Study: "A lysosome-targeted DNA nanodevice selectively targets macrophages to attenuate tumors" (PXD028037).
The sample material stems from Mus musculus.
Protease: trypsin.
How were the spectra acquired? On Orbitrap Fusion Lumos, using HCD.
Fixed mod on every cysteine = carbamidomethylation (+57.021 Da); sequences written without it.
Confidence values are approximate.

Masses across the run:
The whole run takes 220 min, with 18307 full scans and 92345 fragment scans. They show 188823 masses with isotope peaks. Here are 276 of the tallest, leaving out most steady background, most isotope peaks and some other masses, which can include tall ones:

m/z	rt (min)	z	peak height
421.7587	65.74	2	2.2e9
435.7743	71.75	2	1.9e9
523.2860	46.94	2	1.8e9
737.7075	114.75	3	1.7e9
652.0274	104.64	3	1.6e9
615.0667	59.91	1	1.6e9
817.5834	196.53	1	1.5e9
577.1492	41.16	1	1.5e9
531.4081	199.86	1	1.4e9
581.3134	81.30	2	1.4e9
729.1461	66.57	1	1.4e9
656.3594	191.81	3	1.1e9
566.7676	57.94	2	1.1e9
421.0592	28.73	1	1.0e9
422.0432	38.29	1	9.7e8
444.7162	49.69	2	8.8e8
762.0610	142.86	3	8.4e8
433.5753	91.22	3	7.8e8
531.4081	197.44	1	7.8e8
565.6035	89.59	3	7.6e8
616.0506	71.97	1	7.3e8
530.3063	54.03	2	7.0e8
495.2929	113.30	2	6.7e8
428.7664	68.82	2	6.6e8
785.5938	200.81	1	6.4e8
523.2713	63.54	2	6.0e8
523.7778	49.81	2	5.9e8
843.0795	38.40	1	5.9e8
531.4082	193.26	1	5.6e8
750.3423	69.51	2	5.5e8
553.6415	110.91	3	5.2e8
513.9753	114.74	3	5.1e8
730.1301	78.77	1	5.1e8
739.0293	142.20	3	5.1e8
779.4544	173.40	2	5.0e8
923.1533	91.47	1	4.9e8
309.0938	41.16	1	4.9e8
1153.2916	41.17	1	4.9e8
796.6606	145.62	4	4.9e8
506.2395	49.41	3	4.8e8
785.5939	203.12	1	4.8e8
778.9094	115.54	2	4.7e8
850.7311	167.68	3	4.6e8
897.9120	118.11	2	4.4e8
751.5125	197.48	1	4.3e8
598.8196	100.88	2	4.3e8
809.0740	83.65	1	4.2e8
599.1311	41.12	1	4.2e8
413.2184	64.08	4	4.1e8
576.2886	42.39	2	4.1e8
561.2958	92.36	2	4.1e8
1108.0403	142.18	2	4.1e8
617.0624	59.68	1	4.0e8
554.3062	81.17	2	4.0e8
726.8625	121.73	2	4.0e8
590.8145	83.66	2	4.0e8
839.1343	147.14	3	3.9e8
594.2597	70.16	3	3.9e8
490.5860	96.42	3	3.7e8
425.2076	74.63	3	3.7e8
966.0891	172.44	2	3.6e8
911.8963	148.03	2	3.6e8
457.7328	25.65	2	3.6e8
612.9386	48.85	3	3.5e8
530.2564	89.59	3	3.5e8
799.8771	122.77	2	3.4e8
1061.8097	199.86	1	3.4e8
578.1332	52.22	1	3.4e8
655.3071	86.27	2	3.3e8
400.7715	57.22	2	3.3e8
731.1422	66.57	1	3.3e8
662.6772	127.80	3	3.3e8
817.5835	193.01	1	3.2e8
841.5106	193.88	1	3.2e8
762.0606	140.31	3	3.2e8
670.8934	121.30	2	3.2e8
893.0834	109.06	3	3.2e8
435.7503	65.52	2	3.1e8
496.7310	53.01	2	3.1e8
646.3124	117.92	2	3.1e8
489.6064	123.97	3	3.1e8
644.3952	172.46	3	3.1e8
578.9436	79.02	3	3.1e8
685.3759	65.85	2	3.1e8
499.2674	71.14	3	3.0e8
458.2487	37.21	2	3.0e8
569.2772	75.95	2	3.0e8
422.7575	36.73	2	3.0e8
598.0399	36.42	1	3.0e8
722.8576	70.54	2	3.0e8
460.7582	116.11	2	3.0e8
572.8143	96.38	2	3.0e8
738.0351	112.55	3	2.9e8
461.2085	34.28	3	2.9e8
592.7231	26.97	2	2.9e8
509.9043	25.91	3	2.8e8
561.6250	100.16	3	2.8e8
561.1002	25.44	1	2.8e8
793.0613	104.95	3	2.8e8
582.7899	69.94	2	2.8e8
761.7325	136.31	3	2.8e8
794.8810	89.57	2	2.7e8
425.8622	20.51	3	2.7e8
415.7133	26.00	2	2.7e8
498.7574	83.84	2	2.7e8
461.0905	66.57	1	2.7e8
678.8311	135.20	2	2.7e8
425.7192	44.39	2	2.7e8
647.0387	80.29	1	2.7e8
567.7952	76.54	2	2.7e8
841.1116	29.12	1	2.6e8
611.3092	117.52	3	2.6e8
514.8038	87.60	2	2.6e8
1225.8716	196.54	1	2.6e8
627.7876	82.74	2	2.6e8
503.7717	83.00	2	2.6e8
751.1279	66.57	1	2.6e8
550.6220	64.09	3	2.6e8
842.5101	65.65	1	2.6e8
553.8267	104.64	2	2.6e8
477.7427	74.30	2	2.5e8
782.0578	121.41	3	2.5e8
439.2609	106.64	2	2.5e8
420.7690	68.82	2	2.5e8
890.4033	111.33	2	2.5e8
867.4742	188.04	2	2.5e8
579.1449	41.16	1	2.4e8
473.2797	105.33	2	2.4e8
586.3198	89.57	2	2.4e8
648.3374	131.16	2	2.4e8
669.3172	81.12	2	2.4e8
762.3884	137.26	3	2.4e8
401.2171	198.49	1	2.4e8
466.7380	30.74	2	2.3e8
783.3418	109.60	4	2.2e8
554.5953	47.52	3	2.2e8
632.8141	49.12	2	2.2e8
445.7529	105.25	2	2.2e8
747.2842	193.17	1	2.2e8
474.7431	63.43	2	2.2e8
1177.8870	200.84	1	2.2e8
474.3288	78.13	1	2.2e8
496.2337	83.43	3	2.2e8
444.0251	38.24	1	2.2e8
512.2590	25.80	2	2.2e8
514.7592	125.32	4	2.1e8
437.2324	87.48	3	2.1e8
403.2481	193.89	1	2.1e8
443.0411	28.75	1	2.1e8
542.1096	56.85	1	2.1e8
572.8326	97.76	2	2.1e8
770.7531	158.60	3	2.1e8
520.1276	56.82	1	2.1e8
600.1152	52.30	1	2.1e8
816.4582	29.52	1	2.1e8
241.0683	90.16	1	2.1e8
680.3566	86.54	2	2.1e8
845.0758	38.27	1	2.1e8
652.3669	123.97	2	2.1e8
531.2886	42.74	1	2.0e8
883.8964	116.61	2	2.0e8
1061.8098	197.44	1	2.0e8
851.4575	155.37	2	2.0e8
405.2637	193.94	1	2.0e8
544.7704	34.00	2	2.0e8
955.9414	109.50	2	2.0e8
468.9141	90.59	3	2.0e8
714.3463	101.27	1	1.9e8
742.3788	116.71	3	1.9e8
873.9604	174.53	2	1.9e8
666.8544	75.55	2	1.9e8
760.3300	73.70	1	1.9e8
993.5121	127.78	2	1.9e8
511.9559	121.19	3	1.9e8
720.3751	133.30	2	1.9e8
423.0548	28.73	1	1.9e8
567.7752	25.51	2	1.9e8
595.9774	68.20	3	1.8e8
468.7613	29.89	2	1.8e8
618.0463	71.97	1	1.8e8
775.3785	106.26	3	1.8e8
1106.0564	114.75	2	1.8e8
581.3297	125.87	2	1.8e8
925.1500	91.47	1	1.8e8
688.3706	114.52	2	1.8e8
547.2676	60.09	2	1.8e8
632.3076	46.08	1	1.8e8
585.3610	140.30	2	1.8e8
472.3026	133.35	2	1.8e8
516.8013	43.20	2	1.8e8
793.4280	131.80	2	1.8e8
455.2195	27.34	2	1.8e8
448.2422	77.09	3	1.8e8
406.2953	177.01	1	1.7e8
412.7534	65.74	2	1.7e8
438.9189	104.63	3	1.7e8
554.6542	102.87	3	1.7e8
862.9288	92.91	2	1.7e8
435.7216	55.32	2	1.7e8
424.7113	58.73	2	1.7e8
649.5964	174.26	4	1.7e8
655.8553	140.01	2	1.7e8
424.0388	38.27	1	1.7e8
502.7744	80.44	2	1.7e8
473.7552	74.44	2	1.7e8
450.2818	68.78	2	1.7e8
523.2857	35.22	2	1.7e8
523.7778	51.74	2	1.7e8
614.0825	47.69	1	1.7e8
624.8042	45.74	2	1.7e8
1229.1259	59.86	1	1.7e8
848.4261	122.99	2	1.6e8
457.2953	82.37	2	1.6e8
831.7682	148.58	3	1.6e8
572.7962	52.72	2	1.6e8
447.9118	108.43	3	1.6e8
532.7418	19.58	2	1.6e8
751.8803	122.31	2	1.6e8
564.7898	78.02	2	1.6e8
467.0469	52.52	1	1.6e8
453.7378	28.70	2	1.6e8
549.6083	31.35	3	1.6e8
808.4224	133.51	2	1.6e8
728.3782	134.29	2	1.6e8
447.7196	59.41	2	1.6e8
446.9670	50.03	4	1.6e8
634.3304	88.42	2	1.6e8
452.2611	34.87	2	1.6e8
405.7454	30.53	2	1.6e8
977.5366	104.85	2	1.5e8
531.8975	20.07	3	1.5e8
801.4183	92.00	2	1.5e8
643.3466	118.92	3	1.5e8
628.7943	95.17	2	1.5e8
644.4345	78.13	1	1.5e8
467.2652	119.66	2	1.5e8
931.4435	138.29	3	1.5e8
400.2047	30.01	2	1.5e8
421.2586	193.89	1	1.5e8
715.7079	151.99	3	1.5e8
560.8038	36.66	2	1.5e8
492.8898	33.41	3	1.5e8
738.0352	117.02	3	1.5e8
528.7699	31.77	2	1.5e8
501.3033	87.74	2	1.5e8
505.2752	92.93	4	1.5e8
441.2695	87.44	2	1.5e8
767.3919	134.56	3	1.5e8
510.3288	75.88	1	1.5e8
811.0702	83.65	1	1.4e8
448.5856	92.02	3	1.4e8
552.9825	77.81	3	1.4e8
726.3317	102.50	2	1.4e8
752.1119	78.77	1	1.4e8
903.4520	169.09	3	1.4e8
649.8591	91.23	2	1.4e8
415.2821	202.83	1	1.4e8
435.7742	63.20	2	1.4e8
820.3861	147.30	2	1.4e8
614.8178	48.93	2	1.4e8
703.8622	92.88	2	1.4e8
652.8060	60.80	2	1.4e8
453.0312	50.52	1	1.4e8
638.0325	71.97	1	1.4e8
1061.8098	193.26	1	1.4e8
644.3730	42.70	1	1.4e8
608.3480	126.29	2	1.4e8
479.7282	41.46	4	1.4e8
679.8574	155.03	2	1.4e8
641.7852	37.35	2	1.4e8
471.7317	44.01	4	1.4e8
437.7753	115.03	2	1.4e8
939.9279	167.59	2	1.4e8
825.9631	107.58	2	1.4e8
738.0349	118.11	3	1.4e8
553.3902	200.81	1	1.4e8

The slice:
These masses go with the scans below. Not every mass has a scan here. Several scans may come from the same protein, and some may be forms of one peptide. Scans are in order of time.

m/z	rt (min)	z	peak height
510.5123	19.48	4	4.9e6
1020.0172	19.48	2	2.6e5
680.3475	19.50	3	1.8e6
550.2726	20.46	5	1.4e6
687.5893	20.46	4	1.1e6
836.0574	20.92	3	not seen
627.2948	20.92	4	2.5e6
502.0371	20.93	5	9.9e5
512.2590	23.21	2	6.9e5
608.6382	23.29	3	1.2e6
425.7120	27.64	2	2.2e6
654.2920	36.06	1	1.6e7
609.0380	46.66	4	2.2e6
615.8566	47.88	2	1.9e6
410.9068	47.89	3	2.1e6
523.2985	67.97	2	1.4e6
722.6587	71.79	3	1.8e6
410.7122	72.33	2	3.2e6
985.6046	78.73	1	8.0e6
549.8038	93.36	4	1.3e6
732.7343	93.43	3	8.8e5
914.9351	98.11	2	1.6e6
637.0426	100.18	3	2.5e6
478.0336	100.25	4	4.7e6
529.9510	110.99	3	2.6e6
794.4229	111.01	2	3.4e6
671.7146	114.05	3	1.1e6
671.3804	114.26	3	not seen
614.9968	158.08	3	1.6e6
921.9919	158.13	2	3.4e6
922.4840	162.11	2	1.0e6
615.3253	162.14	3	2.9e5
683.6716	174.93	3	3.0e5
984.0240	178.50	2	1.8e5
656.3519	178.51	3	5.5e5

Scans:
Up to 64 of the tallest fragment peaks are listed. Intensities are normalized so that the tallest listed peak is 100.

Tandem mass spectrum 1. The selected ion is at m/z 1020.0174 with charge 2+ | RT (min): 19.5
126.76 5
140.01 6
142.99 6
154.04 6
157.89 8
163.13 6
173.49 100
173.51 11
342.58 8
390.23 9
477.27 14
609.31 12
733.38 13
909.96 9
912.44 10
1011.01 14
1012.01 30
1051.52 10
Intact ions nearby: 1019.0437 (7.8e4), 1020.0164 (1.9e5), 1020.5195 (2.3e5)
Assignments: 477.27 (y5) | 1011.01 (precursor-H2O 2+) | 733.38 (y7) | 609.31 (b5) | 912.44 (y16 2+) | 390.23 (y4)
Candidate: SKQQHQEQQALQQSATAK, probable

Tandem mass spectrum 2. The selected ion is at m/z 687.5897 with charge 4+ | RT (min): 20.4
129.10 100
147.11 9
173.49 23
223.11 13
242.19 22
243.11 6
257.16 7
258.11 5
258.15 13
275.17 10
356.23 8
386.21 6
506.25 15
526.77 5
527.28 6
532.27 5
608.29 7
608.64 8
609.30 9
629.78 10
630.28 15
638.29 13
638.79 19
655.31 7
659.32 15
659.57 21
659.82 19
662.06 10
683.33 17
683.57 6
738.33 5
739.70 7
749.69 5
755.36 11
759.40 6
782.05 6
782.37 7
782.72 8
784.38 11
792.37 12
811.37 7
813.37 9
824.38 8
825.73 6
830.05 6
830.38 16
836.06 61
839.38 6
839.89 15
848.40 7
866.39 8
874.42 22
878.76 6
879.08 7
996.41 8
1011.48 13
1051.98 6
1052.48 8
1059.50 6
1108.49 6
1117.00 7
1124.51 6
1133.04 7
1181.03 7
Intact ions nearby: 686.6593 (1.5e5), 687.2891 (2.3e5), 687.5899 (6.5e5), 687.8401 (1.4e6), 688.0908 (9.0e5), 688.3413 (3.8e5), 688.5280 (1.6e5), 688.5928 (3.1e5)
Assignments: 129.10 (y1-H2O) | 836.06 (y21 3+) | 874.42 (y7) | 242.19 (b2) | 659.57 (y22 4+ isotope) | 659.82 (y22 4+ 2nd isotope) | 683.33 (y17 3+) | 839.89 (y14-NH3 2+) | 506.25 (y8 2+) | 659.32 (y22 4+) | 1011.48 (y8) | 258.15 (y2-NH3) | 755.36 (b13 2+) | 784.38 (y13 2+) | 275.17 (y2) | 147.11 (y1) | 356.23 (b3) | 608.64 (y15 3+) | 848.40 (y14 2+) | 257.16 (y2-H2O) | 386.21 (y3-H2O) | 527.28 (b9 2+ isotope) | 878.76 (y22 3+) | 759.40 (y6) | 839.38 (y14-H2O 2+) | 782.05 (b20 3+) | 532.27 (y4) | 526.77 (b9 2+)
Candidate: LKNQSESHKQAEENLHDQVQEQK, secure

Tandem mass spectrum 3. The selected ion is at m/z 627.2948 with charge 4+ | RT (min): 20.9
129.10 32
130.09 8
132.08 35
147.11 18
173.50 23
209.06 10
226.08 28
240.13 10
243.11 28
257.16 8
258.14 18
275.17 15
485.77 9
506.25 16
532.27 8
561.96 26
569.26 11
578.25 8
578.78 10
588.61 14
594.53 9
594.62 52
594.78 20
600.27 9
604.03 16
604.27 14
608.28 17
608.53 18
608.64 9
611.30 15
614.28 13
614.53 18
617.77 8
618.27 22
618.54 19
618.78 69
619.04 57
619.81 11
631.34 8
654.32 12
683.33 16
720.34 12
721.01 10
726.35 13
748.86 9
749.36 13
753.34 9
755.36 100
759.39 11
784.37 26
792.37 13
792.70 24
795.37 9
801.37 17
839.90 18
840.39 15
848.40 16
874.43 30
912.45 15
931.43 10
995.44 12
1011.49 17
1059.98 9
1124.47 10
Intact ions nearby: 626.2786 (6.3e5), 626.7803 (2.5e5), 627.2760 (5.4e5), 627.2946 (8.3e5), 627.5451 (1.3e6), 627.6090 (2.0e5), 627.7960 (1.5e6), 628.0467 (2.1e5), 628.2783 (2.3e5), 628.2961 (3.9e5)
Relative to scan 2, the neutral mass is about 241.18 Da lighter. Recurring here: scan 2's y6, y7, y8, y8 2+, y13 2+, y14 2+, y15 3+ and y17 3+.
Assignments: 755.36 (y19 3+) | 129.10 (y1-H2O) | 874.43 (y7) | 243.11 (b2) | 226.08 (b2-NH3) | 784.37 (y13 2+) | 839.90 (y14-NH3 2+) | 147.11 (y1) | 258.14 (y2-NH3) | 1011.49 (y8) | 848.40 (y14 2+) | 506.25 (y8 2+) | 683.33 (y17 3+) | 275.17 (y2) | 912.45 (y15 2+) | 611.30 (y10-NH3 2+) | 749.36 (y12 2+ isotope) | 726.35 (y18 3+) | 654.32 (y16 3+) | 619.81 (y10 2+) | 759.39 (y6) | 748.86 (y12 2+) | 608.64 (y15 3+) | 130.09 (y1-NH3) | 532.27 (y4) | 257.16 (y2-H2O) | 631.34 (y5)
Candidate: NQSESHKQAEENLHDQVQEQK, secure

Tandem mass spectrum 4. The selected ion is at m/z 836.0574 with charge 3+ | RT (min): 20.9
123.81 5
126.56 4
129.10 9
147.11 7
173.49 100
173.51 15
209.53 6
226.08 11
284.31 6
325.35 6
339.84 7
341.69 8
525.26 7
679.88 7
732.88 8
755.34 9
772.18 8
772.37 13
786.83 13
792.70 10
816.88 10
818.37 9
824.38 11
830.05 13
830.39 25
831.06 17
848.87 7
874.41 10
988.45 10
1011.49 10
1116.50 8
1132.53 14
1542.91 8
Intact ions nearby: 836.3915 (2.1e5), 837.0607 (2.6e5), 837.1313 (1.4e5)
The same neutral mass as scan 3, at another charge and at about the same time. The peaks in common include scan 3's y1, y7 and y8.
Assignments: 830.39 (precursor-NH3 3+) | 1132.53 (y19 2+) | 830.05 (precursor-H2O 3+) | 226.08 (b2-NH3) | 1011.49 (y8) | 874.41 (y7) | 816.88 (b14 2+) | 129.10 (y1-H2O) | 1116.50 (b19 2+) | 147.11 (y1)
Candidate: NQSESHKQAEENLHDQVQEQK, probable

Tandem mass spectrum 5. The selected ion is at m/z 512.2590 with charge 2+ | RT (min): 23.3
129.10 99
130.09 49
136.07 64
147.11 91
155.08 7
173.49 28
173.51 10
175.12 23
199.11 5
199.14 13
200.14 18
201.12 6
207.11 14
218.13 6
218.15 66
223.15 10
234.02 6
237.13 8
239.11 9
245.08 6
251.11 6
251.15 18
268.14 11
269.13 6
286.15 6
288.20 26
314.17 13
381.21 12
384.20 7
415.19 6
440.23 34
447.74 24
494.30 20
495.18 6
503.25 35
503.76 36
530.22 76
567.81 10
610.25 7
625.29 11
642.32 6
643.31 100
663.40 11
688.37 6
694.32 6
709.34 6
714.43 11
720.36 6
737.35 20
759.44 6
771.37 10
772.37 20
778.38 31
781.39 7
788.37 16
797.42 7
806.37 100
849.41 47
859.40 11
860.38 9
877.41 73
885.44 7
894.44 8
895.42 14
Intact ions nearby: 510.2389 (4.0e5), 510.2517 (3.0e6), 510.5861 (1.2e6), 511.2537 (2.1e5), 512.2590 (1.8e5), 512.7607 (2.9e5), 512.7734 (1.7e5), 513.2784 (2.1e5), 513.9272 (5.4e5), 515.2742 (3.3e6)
Assignments: 643.31 (b5) | 806.37 (b6) | 129.10 (y1-H2O) | 147.11 (y1) | 530.22 (b4) | 877.41 (b7) | 218.15 (y2) | 136.07 (Imm-Y) | 130.09 (y1-NH3) | 849.41 (a7) | 503.76 (precursor-H2O 2+ isotope) | 503.25 (precursor-H2O 2+) | 778.38 (a6) | 447.74 (y7 2+) | 494.30 (y4) | 200.14 (y2-H2O) | 788.37 (b6-H2O) | 381.21 (y3) | 625.29 (b5-H2O) | 859.40 (b7-H2O) | 268.14 (b2-H2O) | 860.38 (b7-NH3) | 245.08 (internal ED) | 201.12 (y2-NH3) | 269.13 (b2-NH3) | 415.19 (b3) | 286.15 (b2) | 720.36 (y6-H2O)
Candidate: EREDLYAK, secure

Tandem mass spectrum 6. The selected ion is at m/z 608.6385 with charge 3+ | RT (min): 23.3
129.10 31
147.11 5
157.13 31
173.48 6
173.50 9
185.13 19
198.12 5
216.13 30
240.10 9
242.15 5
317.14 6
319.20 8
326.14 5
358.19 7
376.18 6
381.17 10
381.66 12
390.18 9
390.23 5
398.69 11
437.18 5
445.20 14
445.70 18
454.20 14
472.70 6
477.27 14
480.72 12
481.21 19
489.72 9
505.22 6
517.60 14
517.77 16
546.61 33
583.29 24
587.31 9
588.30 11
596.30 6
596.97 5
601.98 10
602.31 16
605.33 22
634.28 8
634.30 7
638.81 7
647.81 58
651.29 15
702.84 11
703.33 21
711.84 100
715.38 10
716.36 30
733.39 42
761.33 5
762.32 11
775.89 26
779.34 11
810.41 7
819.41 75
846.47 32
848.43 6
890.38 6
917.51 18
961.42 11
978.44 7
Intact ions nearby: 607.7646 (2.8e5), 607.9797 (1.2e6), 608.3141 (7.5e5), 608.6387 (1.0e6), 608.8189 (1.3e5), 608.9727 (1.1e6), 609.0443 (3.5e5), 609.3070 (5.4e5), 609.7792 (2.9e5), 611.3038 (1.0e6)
Compared with scan 1, this peptide measures about 215.13 Da lighter. Shared peaks include scan 1's y4, y5 and y7.
Assignments: 733.39 (y7) | 846.47 (y8) | 129.10 (y1-H2O) | 157.13 (internal AL-CO) | 716.36 (y7-NH3) | 605.33 (y6) | 185.13 (internal AL) | 481.21 (b8-NH3 2+) | 917.51 (y9) | 445.70 (b7-NH3 2+) | 651.29 (b5) | 445.20 (b7-H2O 2+) | 454.20 (b7 2+) | 477.27 (y5) | 480.72 (b8-H2O 2+) | 381.66 (b6-NH3 2+) | 779.34 (b6) | 762.32 (b6-NH3) | 588.30 (y6-NH3) | 961.42 (b8-NH3) | 381.17 (b6-H2O 2+) | 715.38 (y7-H2O) | 489.72 (b8 2+) | 240.10 (b2-NH3) | 390.18 (b6 2+) | 319.20 (y3) | 978.44 (b8) | 358.19 (y7-H2O 2+) | 505.22 (b4-NH3) | 317.14 (b5-H2O 2+) | 848.43 (y15 2+) | 376.18 (b3-H2O) | 890.38 (b7-NH3) | 242.15 (internal LQ) | 390.23 (y4) | 761.33 (b6-H2O) | 326.14 (b5 2+) | 147.11 (y1)
Candidate: QQHQEQQALQQSATAK, secure

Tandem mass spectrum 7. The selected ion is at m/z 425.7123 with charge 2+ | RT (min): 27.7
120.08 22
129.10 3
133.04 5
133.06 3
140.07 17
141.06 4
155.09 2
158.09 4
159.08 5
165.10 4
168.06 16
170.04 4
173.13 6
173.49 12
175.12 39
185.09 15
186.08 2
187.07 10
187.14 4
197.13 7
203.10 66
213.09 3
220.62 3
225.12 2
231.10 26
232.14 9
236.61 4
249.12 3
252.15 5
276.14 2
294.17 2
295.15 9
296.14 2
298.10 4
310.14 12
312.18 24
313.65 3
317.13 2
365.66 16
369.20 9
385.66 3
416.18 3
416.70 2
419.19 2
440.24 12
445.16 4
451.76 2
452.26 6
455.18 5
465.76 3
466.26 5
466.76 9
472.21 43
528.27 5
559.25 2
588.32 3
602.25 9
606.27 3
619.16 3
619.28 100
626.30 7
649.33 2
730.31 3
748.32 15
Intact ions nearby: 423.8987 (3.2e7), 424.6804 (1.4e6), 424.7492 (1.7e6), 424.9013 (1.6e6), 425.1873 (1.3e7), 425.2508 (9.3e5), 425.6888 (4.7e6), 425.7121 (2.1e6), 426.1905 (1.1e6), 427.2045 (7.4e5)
Assignments: 619.28 (b6) | 175.12 (y1) | 310.14 (b6 2+) | 440.24 (y4) | 232.14 (y2) | 602.25 (b6-NH3) | 369.20 (y3) | 626.30 (y6) | 197.13 (a2) | 158.09 (y1-NH3) | 220.62 (y4 2+) | 313.65 (y6 2+) | 225.12 (b2) | 276.14 (y5-H2O 2+)
Candidate: [Gln->pyro-Glu]-QLGEAHGR, probable

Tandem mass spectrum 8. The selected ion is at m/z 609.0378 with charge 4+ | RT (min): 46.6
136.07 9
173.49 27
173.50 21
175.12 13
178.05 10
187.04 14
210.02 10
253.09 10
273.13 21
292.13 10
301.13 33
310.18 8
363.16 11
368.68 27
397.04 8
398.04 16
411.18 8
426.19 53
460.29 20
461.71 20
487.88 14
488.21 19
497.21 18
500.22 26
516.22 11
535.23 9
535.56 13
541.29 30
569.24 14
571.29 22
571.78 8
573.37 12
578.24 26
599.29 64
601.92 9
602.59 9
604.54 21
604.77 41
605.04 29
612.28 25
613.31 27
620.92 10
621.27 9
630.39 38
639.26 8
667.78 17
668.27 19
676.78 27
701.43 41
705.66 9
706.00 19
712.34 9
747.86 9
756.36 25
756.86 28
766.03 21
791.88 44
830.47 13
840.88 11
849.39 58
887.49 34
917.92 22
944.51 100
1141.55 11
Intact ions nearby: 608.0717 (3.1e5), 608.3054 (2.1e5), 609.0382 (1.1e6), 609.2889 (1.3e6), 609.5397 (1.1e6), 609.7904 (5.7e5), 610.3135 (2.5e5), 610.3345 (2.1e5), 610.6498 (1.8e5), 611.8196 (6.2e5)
Assignments: 944.51 (y10) | 599.29 (b5) | 849.39 (y18 2+) | 426.19 (b7 2+) | 791.88 (y17 2+) | 701.43 (y7) | 604.77 (precursor-NH3 4+) | 630.39 (y6) | 887.49 (y9) | 301.13 (b2) | 541.29 (y11 2+) | 756.86 (y16 2+ isotope) | 368.68 (b6 2+) | 613.31 (y13 2+) | 676.78 (b13 2+) | 578.24 (b17 3+) | 500.22 (b4) | 612.28 (y19 3+) | 756.36 (y16 2+) | 917.92 (y19 2+) | 273.13 (a2) | 604.54 (precursor-H2O 4+) | 766.03 (y23 3+) | 461.71 (b8 2+) | 460.29 (y4) | 668.27 (b13-NH3 2+) | 497.21 (b14 3+) | 667.78 (b13-H2O 2+) | 830.47 (y8) | 535.56 (b16 3+ isotope) | 175.12 (y1) | 573.37 (y5) | 516.22 (b15 3+) | 363.16 (internal YQA) | 840.88 (y18-NH3 2+) | 620.92 (b19 3+) | 253.09 (internal HD) | 292.13 (internal YQ) | 136.07 (Imm-Y) | 535.23 (b16 3+) | 601.92 (b18 3+) | 411.18 (b3-H2O) | 639.26 (b12-H2O 2+)
Candidate: HYQAVHDAGNDSGHGGEAGLALTR, secure

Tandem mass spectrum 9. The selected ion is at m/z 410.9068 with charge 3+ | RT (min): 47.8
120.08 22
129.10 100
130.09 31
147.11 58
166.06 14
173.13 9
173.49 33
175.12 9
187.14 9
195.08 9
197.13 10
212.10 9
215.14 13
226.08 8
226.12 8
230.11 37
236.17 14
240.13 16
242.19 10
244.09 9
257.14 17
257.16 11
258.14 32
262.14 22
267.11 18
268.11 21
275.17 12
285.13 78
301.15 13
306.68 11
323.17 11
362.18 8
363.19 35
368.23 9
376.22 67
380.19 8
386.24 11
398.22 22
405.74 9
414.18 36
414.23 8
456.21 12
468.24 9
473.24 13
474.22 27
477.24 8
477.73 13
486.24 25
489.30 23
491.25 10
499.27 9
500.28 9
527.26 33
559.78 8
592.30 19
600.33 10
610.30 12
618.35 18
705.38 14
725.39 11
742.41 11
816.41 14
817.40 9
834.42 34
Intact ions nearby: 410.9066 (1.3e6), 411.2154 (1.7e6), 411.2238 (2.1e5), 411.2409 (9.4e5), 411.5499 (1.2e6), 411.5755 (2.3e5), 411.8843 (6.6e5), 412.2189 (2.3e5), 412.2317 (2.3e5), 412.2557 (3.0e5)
Assignments: 129.10 (y1-H2O) | 376.22 (y3) | 147.11 (y1) | 258.14 (y2-NH3) | 130.09 (y1-NH3) | 489.30 (y4) | 618.35 (y5) | 275.17 (y2) | 386.24 (b4) | 257.16 (y2-H2O) | 742.41 (b7) | 725.39 (b7-NH3) | 242.19 (b2) | 600.33 (y5-H2O) | 368.23 (b4-H2O) | 414.23 (y7-H2O 2+)
Candidate: LKGSINELTQK, secure

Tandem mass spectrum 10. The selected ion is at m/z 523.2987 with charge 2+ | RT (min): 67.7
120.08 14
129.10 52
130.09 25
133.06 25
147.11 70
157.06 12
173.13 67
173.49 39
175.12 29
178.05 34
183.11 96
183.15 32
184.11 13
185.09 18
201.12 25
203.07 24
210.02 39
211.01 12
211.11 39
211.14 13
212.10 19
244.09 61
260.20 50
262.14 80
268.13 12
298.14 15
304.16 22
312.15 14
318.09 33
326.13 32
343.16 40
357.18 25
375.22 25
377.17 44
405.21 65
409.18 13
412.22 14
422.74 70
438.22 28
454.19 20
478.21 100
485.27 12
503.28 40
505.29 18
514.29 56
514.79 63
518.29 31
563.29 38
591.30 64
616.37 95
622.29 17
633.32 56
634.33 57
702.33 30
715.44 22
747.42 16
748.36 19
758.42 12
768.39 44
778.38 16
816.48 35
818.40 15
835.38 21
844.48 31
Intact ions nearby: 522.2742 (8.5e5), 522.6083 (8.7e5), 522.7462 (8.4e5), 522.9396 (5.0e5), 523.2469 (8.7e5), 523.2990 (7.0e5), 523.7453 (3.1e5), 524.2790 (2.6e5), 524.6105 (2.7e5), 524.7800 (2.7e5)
Assignments: 616.37 (y5) | 147.11 (y1) | 514.79 (precursor-H2O 2+ isotope) | 514.29 (precursor-H2O 2+) | 129.10 (y1-H2O) | 260.20 (y2) | 768.39 (b7-H2O) | 503.28 (y4) | 816.48 (y7) | 375.22 (y3) | 130.09 (y1-NH3) | 357.18 (internal IQD) | 715.44 (y6) | 212.10 (b2-H2O) | 412.22 (b4-H2O) | 485.27 (y4-H2O)
Candidate: QTTVIQDLK, secure

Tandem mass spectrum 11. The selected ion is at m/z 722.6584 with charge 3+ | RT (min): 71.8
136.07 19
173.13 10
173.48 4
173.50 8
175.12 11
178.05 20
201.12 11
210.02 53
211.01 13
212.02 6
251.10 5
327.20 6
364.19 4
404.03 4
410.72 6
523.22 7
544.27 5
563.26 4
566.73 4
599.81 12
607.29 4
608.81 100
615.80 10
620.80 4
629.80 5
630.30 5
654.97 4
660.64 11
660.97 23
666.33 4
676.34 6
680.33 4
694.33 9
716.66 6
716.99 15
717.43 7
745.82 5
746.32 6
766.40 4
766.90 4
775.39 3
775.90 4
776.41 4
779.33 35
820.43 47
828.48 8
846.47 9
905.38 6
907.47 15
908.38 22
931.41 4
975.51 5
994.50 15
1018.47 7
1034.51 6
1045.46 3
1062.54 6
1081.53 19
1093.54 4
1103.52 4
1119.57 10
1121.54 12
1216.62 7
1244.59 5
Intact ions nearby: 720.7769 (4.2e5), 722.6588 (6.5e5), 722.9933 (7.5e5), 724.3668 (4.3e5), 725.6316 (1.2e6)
Assignments: 779.33 (y8) | 660.97 (y18 3+ isotope) | 908.38 (y9) | 136.07 (Imm-Y) | 716.99 (precursor-NH3 3+) | 1121.54 (b10) | 660.64 (y18 3+) | 175.12 (y1) | 694.33 (b12 2+) | 523.22 (y10 2+) | 1034.51 (b9) | 746.32 (y14 2+ isotope) | 676.34 (b6) | 716.66 (precursor-H2O 3+) | 630.30 (b11 2+ isotope) | 629.80 (b11 2+) | 745.82 (y14 2+) | 563.26 (b5) | 1093.54 (a10) | 566.73 (y11 2+) | 620.80 (b11-H2O 2+) | 1103.52 (b10-H2O)
Candidate: ADGYRIPFNSHEGGCGAAMR, probable
Looks chimeric with: SLYSSSPGGAYVTR, 2+, precursor 722.86. Ions: 201.12 (b2) | 364.19 (b3) | 820.43 (y8) | 907.47 (y9) | 994.50 (y10) | 1081.53 (y11) | 1244.59 (y12)

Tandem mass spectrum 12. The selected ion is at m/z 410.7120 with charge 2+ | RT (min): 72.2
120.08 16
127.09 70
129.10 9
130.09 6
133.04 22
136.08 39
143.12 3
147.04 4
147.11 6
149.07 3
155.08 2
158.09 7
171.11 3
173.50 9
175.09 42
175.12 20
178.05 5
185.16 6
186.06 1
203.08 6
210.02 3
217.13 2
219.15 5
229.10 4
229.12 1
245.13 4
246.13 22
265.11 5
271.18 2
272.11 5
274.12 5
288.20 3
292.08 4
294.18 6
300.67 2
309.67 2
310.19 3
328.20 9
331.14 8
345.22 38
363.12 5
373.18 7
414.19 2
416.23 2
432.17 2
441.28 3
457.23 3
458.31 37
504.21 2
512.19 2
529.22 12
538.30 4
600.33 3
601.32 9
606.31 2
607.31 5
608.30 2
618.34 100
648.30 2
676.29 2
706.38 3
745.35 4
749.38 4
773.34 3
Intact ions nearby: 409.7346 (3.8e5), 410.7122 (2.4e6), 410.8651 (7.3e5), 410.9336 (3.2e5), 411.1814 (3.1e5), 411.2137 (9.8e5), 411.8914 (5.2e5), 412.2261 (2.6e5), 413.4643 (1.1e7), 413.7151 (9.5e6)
Assignments: 618.34 (y5) | 175.09 (a2) | 345.22 (y3) | 458.31 (y4) | 246.13 (internal CI-CO) | 133.04 (Imm-C(cam)) | 175.12 (y1) | 328.20 (y3-NH3) | 601.32 (y5-NH3) | 331.14 (internal CIG) | 158.09 (y1-NH3) | 203.08 (b2) | 274.12 (internal CI) | 363.12 (b3) | 292.08 (internal MC) | 749.38 (y6) | 171.11 (internal IG) | 143.12 (internal IG-CO) | 288.20 (y2) | 441.28 (y4-NH3) | 271.18 (y2-NH3) | 309.67 (y5 2+)
Candidate: AMCIGLR, secure

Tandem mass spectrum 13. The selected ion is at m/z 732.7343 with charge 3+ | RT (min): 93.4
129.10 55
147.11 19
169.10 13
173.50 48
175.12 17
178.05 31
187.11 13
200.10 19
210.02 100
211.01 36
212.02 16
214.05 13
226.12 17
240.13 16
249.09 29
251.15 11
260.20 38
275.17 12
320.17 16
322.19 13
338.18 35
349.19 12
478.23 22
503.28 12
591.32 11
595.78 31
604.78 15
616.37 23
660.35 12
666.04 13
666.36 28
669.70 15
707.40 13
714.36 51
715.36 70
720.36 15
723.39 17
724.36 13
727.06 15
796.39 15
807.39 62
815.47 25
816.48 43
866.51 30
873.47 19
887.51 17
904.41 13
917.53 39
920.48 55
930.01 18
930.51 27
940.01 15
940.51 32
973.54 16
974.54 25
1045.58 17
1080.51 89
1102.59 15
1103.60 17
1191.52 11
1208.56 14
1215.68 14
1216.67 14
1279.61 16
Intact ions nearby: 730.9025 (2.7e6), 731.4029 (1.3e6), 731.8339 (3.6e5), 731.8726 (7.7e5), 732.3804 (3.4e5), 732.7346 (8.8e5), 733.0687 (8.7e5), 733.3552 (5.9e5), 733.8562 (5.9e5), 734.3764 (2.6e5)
Relative to scan 10, the neutral mass is about 1150.60 Da heavier. The peaks in common include scan 10's y1, y2, y4, y5 and y7.
Assignments: 129.10 (y1-H2O) | 816.48 (y7) | 917.53 (y8) | 260.20 (y2) | 338.18 (b3) | 930.51 (y16 2+ isotope) | 616.37 (y5) | 873.47 (y15 2+) | 147.11 (y1) | 930.01 (y16 2+) | 1045.58 (y9) | 320.17 (b3-H2O) | 796.39 (b7) | 727.06 (precursor-NH3 3+) | 503.28 (y4)
Candidate: VTHLTEDLNKQTTVIQDLK, secure
Looks chimeric with: VSAQCLSEIEMAK, 2+, precursor 733.36. Ions: 187.11 (b2) | 349.19 (y3) | 478.23 (y4) | 591.32 (y5) | 720.36 (y6) | 807.39 (y7) | 920.48 (y8) | 1080.51 (y9) | 1208.56 (y10) | 1279.61 (y11)

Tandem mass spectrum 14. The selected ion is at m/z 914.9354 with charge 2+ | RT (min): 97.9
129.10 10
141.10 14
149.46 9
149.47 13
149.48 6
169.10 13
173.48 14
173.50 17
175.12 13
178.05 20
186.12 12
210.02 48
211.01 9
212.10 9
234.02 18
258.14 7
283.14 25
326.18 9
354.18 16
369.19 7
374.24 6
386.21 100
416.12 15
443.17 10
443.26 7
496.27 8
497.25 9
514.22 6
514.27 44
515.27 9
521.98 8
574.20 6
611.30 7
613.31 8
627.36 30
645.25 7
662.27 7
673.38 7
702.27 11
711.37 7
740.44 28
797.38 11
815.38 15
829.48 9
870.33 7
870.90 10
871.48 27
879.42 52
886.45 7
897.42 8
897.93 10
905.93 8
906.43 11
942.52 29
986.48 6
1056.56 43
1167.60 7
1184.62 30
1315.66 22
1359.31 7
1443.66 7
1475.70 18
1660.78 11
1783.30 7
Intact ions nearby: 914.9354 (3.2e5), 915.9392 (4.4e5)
Assignments: 386.21 (y3) | 879.42 (y16 2+) | 514.27 (y4) | 1056.56 (y9) | 1184.62 (y10) | 627.36 (y5) | 942.52 (y8) | 740.44 (y6) | 871.48 (y7) | 283.14 (b4) | 1315.66 (y11) | 1475.70 (y12) | 354.18 (b5) | 141.10 (a2) | 169.10 (b2) | 175.12 (y1) | 906.43 (precursor-NH3 2+) | 1660.78 (y15) | 443.17 (internal PGGAC) | 870.90 (y16-NH3 2+) | 326.18 (a5) | 212.10 (internal PN) | 497.25 (y4-NH3) | 905.93 (precursor-H2O 2+) | 369.19 (y3-NH3) | 1443.66 (b14) | 1167.60 (y10-NH3) | 870.33 (b9-NH3) | 645.25 (b7)
Candidate: APGGACMQNAMLLQPNR, secure
Looks chimeric with: SVGKANEELAGVVAEVQK, 2+, precursor 914.49. Ions: 374.24 (y3) | 443.26 (b5) | 673.38 (y6) | 829.48 (y8)

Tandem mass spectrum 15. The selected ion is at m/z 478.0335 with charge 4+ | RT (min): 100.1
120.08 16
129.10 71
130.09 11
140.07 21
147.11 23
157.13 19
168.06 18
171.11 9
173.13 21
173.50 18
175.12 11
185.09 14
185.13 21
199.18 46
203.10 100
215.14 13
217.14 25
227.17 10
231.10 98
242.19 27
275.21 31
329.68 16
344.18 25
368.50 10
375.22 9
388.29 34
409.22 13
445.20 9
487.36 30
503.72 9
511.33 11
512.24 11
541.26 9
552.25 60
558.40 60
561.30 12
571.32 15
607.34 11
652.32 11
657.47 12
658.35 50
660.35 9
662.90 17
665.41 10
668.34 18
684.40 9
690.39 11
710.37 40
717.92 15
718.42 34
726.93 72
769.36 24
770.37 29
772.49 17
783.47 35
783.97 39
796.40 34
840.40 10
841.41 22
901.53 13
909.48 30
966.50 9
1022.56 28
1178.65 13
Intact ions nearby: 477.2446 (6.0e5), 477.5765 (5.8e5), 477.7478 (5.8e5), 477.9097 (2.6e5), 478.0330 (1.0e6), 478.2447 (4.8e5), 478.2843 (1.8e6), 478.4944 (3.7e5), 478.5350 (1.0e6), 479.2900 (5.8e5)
Assignments: 203.10 (a2) | 231.10 (b2) | 726.93 (y13 2+) | 129.10 (y1-H2O) | 558.40 (y5) | 783.97 (y14 2+ isotope) | 783.47 (y14 2+) | 388.29 (y3) | 718.42 (y13-NH3 2+) | 275.21 (y2) | 487.36 (y4) | 344.18 (b3) | 147.11 (y1) | 662.90 (y12 2+) | 772.49 (y7) | 717.92 (y13-H2O 2+) | 901.53 (y8) | 657.47 (y6) | 512.24 (internal PGIED) | 130.09 (y1-NH3) | 511.33 (internal LLQR)
Candidate: TELLQRPGIEDVAVLKK, secure

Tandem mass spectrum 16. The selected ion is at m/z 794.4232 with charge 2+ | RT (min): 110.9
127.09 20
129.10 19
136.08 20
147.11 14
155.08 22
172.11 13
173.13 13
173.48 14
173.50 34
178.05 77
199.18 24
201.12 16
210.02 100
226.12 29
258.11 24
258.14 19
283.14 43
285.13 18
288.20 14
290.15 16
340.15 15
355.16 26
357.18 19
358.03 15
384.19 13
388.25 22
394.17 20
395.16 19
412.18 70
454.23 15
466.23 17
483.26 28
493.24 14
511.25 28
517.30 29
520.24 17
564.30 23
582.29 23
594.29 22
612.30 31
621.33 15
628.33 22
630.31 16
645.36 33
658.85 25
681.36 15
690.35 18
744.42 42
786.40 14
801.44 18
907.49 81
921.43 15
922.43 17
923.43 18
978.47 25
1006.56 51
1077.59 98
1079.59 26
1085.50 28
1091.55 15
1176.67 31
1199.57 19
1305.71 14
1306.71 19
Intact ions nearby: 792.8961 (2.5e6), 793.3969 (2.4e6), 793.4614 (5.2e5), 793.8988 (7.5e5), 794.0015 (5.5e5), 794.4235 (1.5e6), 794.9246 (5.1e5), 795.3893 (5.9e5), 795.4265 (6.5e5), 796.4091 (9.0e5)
Assignments: 1077.59 (y9) | 907.49 (y7) | 412.18 (b4) | 1006.56 (y8) | 283.14 (b3) | 744.42 (y6) | 645.36 (y5) | 1176.67 (y10) | 517.30 (y4) | 226.12 (internal PQ) | 511.25 (b5) | 483.26 (a5) | 355.16 (internal PQE) | 258.11 (internal QE) | 582.29 (b6) | 388.25 (y3) | 155.08 (b2) | 628.33 (y5-NH3) | 394.17 (b4-H2O) | 136.08 (Imm-Y) | 127.09 (a2) | 129.10 (y1-H2O) | 357.18 (internal QEV) | 395.16 (b4-NH3) | 258.14 (y2-NH3) | 1306.71 (y11 isotope) | 520.24 (internal YVQE) | 454.23 (internal PQEV) | 681.36 (b7) | 1305.71 (y11) | 493.24 (b5-H2O) | 147.11 (y1) | 384.19 (a4)
Candidate: GPQEVAVYVQEIQK, secure

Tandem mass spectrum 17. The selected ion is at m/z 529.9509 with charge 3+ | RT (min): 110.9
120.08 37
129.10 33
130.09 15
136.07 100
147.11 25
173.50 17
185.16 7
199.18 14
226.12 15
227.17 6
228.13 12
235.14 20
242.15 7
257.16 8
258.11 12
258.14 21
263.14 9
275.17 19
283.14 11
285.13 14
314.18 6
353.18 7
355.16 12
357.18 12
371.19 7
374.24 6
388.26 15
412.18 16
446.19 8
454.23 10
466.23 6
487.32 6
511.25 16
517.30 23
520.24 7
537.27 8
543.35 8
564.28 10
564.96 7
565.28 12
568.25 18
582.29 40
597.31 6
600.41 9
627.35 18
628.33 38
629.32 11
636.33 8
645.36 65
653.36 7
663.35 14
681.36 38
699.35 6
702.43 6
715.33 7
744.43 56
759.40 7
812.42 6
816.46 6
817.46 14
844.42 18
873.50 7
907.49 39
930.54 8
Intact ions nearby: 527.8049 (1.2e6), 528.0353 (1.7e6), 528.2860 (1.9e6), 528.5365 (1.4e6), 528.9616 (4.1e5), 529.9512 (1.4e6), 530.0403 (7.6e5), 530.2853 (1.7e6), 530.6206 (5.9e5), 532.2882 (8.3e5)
Same neutral mass as scan 16, in a different charge state and at about the same time. The peaks in common include that scan's b6, b7, y1, y3, y4, y5, y6 and y7.
Assignments: 136.07 (Imm-Y) | 645.36 (y5) | 744.43 (y6) | 582.29 (b6) | 907.49 (y7) | 681.36 (b7) | 628.33 (y5-NH3) | 129.10 (y1-H2O) | 147.11 (y1) | 517.30 (y4) | 258.14 (y2-NH3) | 235.14 (internal VY-CO) | 275.17 (y2) | 844.42 (b8) | 627.35 (y5-H2O) | 511.25 (b5) | 412.18 (b4) | 388.26 (y3) | 130.09 (y1-NH3) | 226.12 (internal PQ) | 663.35 (b7-H2O) | 355.16 (internal PQE) | 228.13 (internal VQ) | 357.18 (internal QEV) | 258.11 (internal QE) | 283.14 (b3) | 564.28 (b6-H2O) | 263.14 (internal VY) | 257.16 (y2-H2O) | 242.15 (internal IQ) | 520.24 (internal YVQE) | 653.36 (y11 2+) | 371.19 (internal QEI) | 353.18 (internal QEI-H2O) | 314.18 (y5-H2O 2+)
Candidate: GPQEVAVYVQEIQK, secure

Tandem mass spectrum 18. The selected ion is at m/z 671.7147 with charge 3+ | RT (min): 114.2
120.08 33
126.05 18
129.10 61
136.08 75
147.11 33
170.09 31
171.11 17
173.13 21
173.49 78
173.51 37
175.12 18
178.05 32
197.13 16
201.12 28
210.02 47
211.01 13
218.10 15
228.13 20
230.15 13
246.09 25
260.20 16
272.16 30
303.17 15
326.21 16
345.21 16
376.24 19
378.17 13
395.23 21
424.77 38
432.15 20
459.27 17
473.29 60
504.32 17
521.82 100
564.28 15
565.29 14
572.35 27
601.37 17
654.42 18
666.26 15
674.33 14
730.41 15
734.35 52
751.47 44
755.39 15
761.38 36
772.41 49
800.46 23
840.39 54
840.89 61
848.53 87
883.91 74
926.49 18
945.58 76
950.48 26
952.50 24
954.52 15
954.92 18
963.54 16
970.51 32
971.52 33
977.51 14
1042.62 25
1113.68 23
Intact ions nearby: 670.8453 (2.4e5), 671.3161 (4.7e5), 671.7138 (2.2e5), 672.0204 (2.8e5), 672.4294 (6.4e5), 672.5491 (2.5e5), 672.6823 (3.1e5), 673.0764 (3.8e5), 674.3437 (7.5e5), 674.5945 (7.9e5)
Assignments: 521.82 (y10 2+) | 848.53 (y8) | 945.58 (y9) | 129.10 (y1-H2O) | 473.29 (y9 2+) | 772.41 (b7) | 751.47 (y7) | 424.77 (y8 2+) | 147.11 (y1) | 971.52 (b9 isotope) | 970.51 (b9) | 572.35 (y11 2+) | 952.50 (b9-H2O) | 395.23 (internal VPTP) | 432.15 (internal NDMA) | 376.24 (y7 2+) | 654.42 (y6) | 504.32 (internal PPPVL) | 601.37 (internal PPPPVL) | 345.21 (y3) | 230.15 (y2-H2O)
Candidate: LKNDMAVPTPPPPPVLPTK as its M+1 isotope, secure

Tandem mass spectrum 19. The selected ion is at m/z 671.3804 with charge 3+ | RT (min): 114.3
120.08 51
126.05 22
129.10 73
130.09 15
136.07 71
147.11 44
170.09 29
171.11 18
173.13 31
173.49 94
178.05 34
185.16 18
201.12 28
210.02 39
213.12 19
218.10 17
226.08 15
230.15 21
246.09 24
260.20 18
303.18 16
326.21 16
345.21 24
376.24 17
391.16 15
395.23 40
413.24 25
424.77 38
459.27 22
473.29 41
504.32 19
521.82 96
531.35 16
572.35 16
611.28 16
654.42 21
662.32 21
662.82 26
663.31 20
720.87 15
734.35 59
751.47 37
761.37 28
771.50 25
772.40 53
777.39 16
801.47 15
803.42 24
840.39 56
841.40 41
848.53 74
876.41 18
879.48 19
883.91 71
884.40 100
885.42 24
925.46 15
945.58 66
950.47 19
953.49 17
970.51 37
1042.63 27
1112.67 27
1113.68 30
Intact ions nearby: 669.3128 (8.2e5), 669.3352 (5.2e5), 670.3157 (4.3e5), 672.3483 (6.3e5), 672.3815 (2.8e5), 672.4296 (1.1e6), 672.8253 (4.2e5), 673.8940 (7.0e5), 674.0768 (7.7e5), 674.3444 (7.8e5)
Assignments: 521.82 (y10 2+) | 848.53 (y8) | 129.10 (y1-H2O) | 945.58 (y9) | 772.40 (b7) | 147.11 (y1) | 473.29 (y9 2+) | 395.23 (internal VPTP) | 424.77 (y8 2+) | 970.51 (b9) | 751.47 (y7) | 1042.63 (y10) | 345.21 (y3) | 654.42 (y6) | 230.15 (y2-H2O) | 504.32 (internal PPPVL) | 953.49 (b9-NH3) | 376.24 (y7 2+) | 572.35 (y11 2+) | 130.09 (y1-NH3)
Candidate: LKNDMAVPTPPPPPVLPTK, secure

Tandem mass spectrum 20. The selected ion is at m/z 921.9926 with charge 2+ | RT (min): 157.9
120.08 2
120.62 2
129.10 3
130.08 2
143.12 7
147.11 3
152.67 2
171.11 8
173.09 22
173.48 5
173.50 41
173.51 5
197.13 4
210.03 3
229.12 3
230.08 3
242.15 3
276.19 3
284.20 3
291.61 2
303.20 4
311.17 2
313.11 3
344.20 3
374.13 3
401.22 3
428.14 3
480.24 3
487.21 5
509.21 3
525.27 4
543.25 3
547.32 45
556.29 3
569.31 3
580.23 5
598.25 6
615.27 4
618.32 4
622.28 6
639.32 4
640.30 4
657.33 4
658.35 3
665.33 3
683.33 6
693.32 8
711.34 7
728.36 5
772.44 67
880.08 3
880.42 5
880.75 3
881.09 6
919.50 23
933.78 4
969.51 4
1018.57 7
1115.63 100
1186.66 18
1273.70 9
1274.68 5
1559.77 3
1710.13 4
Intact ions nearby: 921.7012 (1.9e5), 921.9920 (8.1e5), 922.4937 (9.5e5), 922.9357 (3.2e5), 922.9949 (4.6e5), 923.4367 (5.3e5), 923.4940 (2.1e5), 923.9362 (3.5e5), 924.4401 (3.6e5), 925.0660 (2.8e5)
Assignments: 1115.63 (y10) | 772.44 (y7) | 547.32 (y5) | 919.50 (y8) | 1186.66 (y11) | 1273.70 (y12) | 171.11 (b2) | 143.12 (a2) | 711.34 (b8-NH3) | 1018.57 (y9) | 728.36 (b8) | 303.20 (y3) | 197.13 (internal PV) | 640.30 (b7-NH3) | 639.32 (b7-H2O) | 401.22 (internal PFGV) | 284.20 (b3) | 129.10 (y1-H2O) | 569.31 (internal PVFPQ) | 344.20 (internal PVF) | 229.12 (internal LD) | 147.11 (y1) | 374.13 (internal DGNS) | 130.08 (y1-NH3) | 120.08 (Imm-F)
Candidate: GILDGNSAPVFPQPFGVK, secure

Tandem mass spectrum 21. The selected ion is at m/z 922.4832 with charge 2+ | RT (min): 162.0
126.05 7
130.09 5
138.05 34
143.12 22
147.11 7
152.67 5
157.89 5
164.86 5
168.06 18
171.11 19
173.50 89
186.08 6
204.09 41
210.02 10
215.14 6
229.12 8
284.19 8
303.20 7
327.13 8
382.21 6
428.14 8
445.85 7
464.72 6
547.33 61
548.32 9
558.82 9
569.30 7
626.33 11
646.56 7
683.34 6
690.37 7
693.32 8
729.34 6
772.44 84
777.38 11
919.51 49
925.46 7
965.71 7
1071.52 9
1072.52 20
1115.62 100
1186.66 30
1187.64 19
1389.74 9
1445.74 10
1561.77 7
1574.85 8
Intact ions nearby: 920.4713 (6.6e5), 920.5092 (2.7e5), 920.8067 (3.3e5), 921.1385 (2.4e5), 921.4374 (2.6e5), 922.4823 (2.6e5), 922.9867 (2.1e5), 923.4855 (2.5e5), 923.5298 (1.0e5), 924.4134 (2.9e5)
Relative to scan 20, this peptide measures about 0.98 Da heavier. Shared peaks include that scan's b3, y1, y3, y5, y7, y8, y10 and y11. Moved by the same mass: that scan's b8 to 729.34.
Assignments: 1115.62 (y10) | 772.44 (y7) | 547.33 (y5) | 919.51 (y8) | 1186.66 (y11) | 143.12 (a2) | 1072.52 (b11) | 171.11 (b2) | 626.33 (internal PQPFGV) | 1445.74 (y14) | 284.19 (b3) | 229.12 (internal LD) | 925.46 (b10) | 303.20 (y3) | 147.11 (y1) | 569.30 (internal PVFPQ) | 729.34 (b8) | 130.09 (y1-NH3)
Candidate: GILDGN[Deamidated]SAPVFPQPFGVK, probable

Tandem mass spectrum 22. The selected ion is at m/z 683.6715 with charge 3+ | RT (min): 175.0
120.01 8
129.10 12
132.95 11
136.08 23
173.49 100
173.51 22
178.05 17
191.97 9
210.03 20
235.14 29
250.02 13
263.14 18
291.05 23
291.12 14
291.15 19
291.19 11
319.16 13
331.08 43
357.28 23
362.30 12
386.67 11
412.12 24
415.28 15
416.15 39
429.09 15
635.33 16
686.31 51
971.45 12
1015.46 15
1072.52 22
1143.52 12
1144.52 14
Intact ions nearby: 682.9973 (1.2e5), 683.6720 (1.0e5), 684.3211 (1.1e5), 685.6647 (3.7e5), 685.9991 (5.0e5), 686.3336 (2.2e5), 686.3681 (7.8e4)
Assignments: 686.31 (y6) | 235.14 (a2) | 136.08 (Imm-Y) | 263.14 (b2) | 635.33 (b6) | 1015.46 (y9) | 319.16 (y3) | 1143.52 (y11) | 129.10 (y1-H2O)
Candidate: YVAAMVLSAAGDTLGYFN[Deamidated]GK, probable

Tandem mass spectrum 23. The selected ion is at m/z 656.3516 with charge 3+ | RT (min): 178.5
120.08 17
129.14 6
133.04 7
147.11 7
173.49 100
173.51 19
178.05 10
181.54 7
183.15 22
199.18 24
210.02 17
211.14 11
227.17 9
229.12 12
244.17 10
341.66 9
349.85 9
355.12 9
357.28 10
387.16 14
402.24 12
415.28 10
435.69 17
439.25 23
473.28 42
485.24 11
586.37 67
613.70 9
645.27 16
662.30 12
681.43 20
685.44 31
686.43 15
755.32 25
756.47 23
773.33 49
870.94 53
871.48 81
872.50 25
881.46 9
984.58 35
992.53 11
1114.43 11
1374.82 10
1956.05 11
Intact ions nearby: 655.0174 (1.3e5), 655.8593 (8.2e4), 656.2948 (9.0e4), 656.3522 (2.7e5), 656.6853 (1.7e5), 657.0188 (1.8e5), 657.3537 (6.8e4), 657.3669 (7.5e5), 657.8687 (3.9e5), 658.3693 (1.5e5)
Assignments: 871.48 (y8) | 586.37 (y5) | 773.33 (b6) | 473.28 (y4) | 984.58 (y9) | 685.44 (y6) | 755.32 (b6-H2O) | 756.47 (y7) | 439.25 (internal PLLD) | 183.15 (internal PL-CO) | 645.27 (b5) | 402.24 (y3) | 229.12 (internal DL) | 211.14 (internal PL) | 485.24 (b4) | 355.12 (b3-NH3) | 133.04 (Imm-C(cam))
Candidate: QQDLCQPLLDAVLANIR, secure

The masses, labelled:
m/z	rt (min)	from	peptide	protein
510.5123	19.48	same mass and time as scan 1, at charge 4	SKQQHQEQQALQQSATAK	Eea1
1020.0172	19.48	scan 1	SKQQHQEQQALQQSATAK	Eea1
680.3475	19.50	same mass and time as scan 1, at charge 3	SKQQHQEQQALQQSATAK	Eea1
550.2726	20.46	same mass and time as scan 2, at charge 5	LKNQSESHKQAEENLHDQVQEQK	Eea1
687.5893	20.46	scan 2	LKNQSESHKQAEENLHDQVQEQK	Eea1
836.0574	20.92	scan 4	NQSESHKQAEENLHDQVQEQK	Eea1
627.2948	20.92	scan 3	NQSESHKQAEENLHDQVQEQK	Eea1
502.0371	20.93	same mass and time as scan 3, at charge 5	NQSESHKQAEENLHDQVQEQK	Eea1
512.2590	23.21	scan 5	EREDLYAK	Eea1
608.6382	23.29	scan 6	QQHQEQQALQQSATAK	Eea1
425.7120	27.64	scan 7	[Gln->pyro-Glu]-QLGEAHGR	Eea1
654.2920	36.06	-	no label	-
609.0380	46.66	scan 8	HYQAVHDAGNDSGHGGEAGLALTR	Eea1
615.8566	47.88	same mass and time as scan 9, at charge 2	LKGSINELTQK	Eea1
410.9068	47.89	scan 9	LKGSINELTQK	Eea1
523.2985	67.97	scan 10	QTTVIQDLK	Eea1
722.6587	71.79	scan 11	ADGYRIPFNSHEGGCGAAMR	Adprh
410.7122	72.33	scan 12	AMCIGLR	Adprh
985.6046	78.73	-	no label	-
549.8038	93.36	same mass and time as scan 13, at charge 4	VTHLTEDLNKQTTVIQDLK	Eea1
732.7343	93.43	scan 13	VTHLTEDLNKQTTVIQDLK	Eea1
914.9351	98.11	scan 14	APGGACMQNAMLLQPNR	Adprh
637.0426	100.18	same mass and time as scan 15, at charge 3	TELLQRPGIEDVAVLKK	Eea1
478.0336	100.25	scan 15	TELLQRPGIEDVAVLKK	Eea1
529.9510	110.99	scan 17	GPQEVAVYVQEIQK	Eea1
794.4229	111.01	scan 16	GPQEVAVYVQEIQK	Eea1
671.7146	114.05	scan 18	LKNDMAVPTPPPPPVLPTK as its M+1 isotope	Med15
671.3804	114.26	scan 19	LKNDMAVPTPPPPPVLPTK	Med15
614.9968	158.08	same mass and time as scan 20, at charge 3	GILDGNSAPVFPQPFGVK	Adprh
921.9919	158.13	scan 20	GILDGNSAPVFPQPFGVK	Adprh
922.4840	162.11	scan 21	GILDGN[Deamidated]SAPVFPQPFGVK	Adprh
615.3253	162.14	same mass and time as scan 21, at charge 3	GILDGN[Deamidated]SAPVFPQPFGVK	Adprh
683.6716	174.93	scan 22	YVAAMVLSAAGDTLGYFN[Deamidated]GK	Adprh
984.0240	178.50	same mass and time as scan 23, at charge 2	QQDLCQPLLDAVLANIR	Med15
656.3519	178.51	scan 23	QQDLCQPLLDAVLANIR	Med15

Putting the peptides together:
- Scans 1, 2, 3, 4, 5, 6, 7, 8, 9, 10, 13, 15, 16 and 17: 12 peptides of Early endosome antigen 1 (Eea1, Q8BL66). These scans cover residues 59-82, 193-228, 279-303, 429-436, 486-503, 545-552 and 584-606 of its 1411 residues.
- Scans 11, 12, 14, 20, 21 and 22: 5 peptides of ADP-ribosylhydrolase ARH1 (Adprh, P54923). These scans cover residues 9-28, 103-146 and 240-257 of its 362 residues.
- Scans 18, 19 and 23: 2 peptides of Mediator of RNA polymerase II transcription subunit 15 (Med15, Q924H2). These scans cover residues 596-631 of its 789 residues.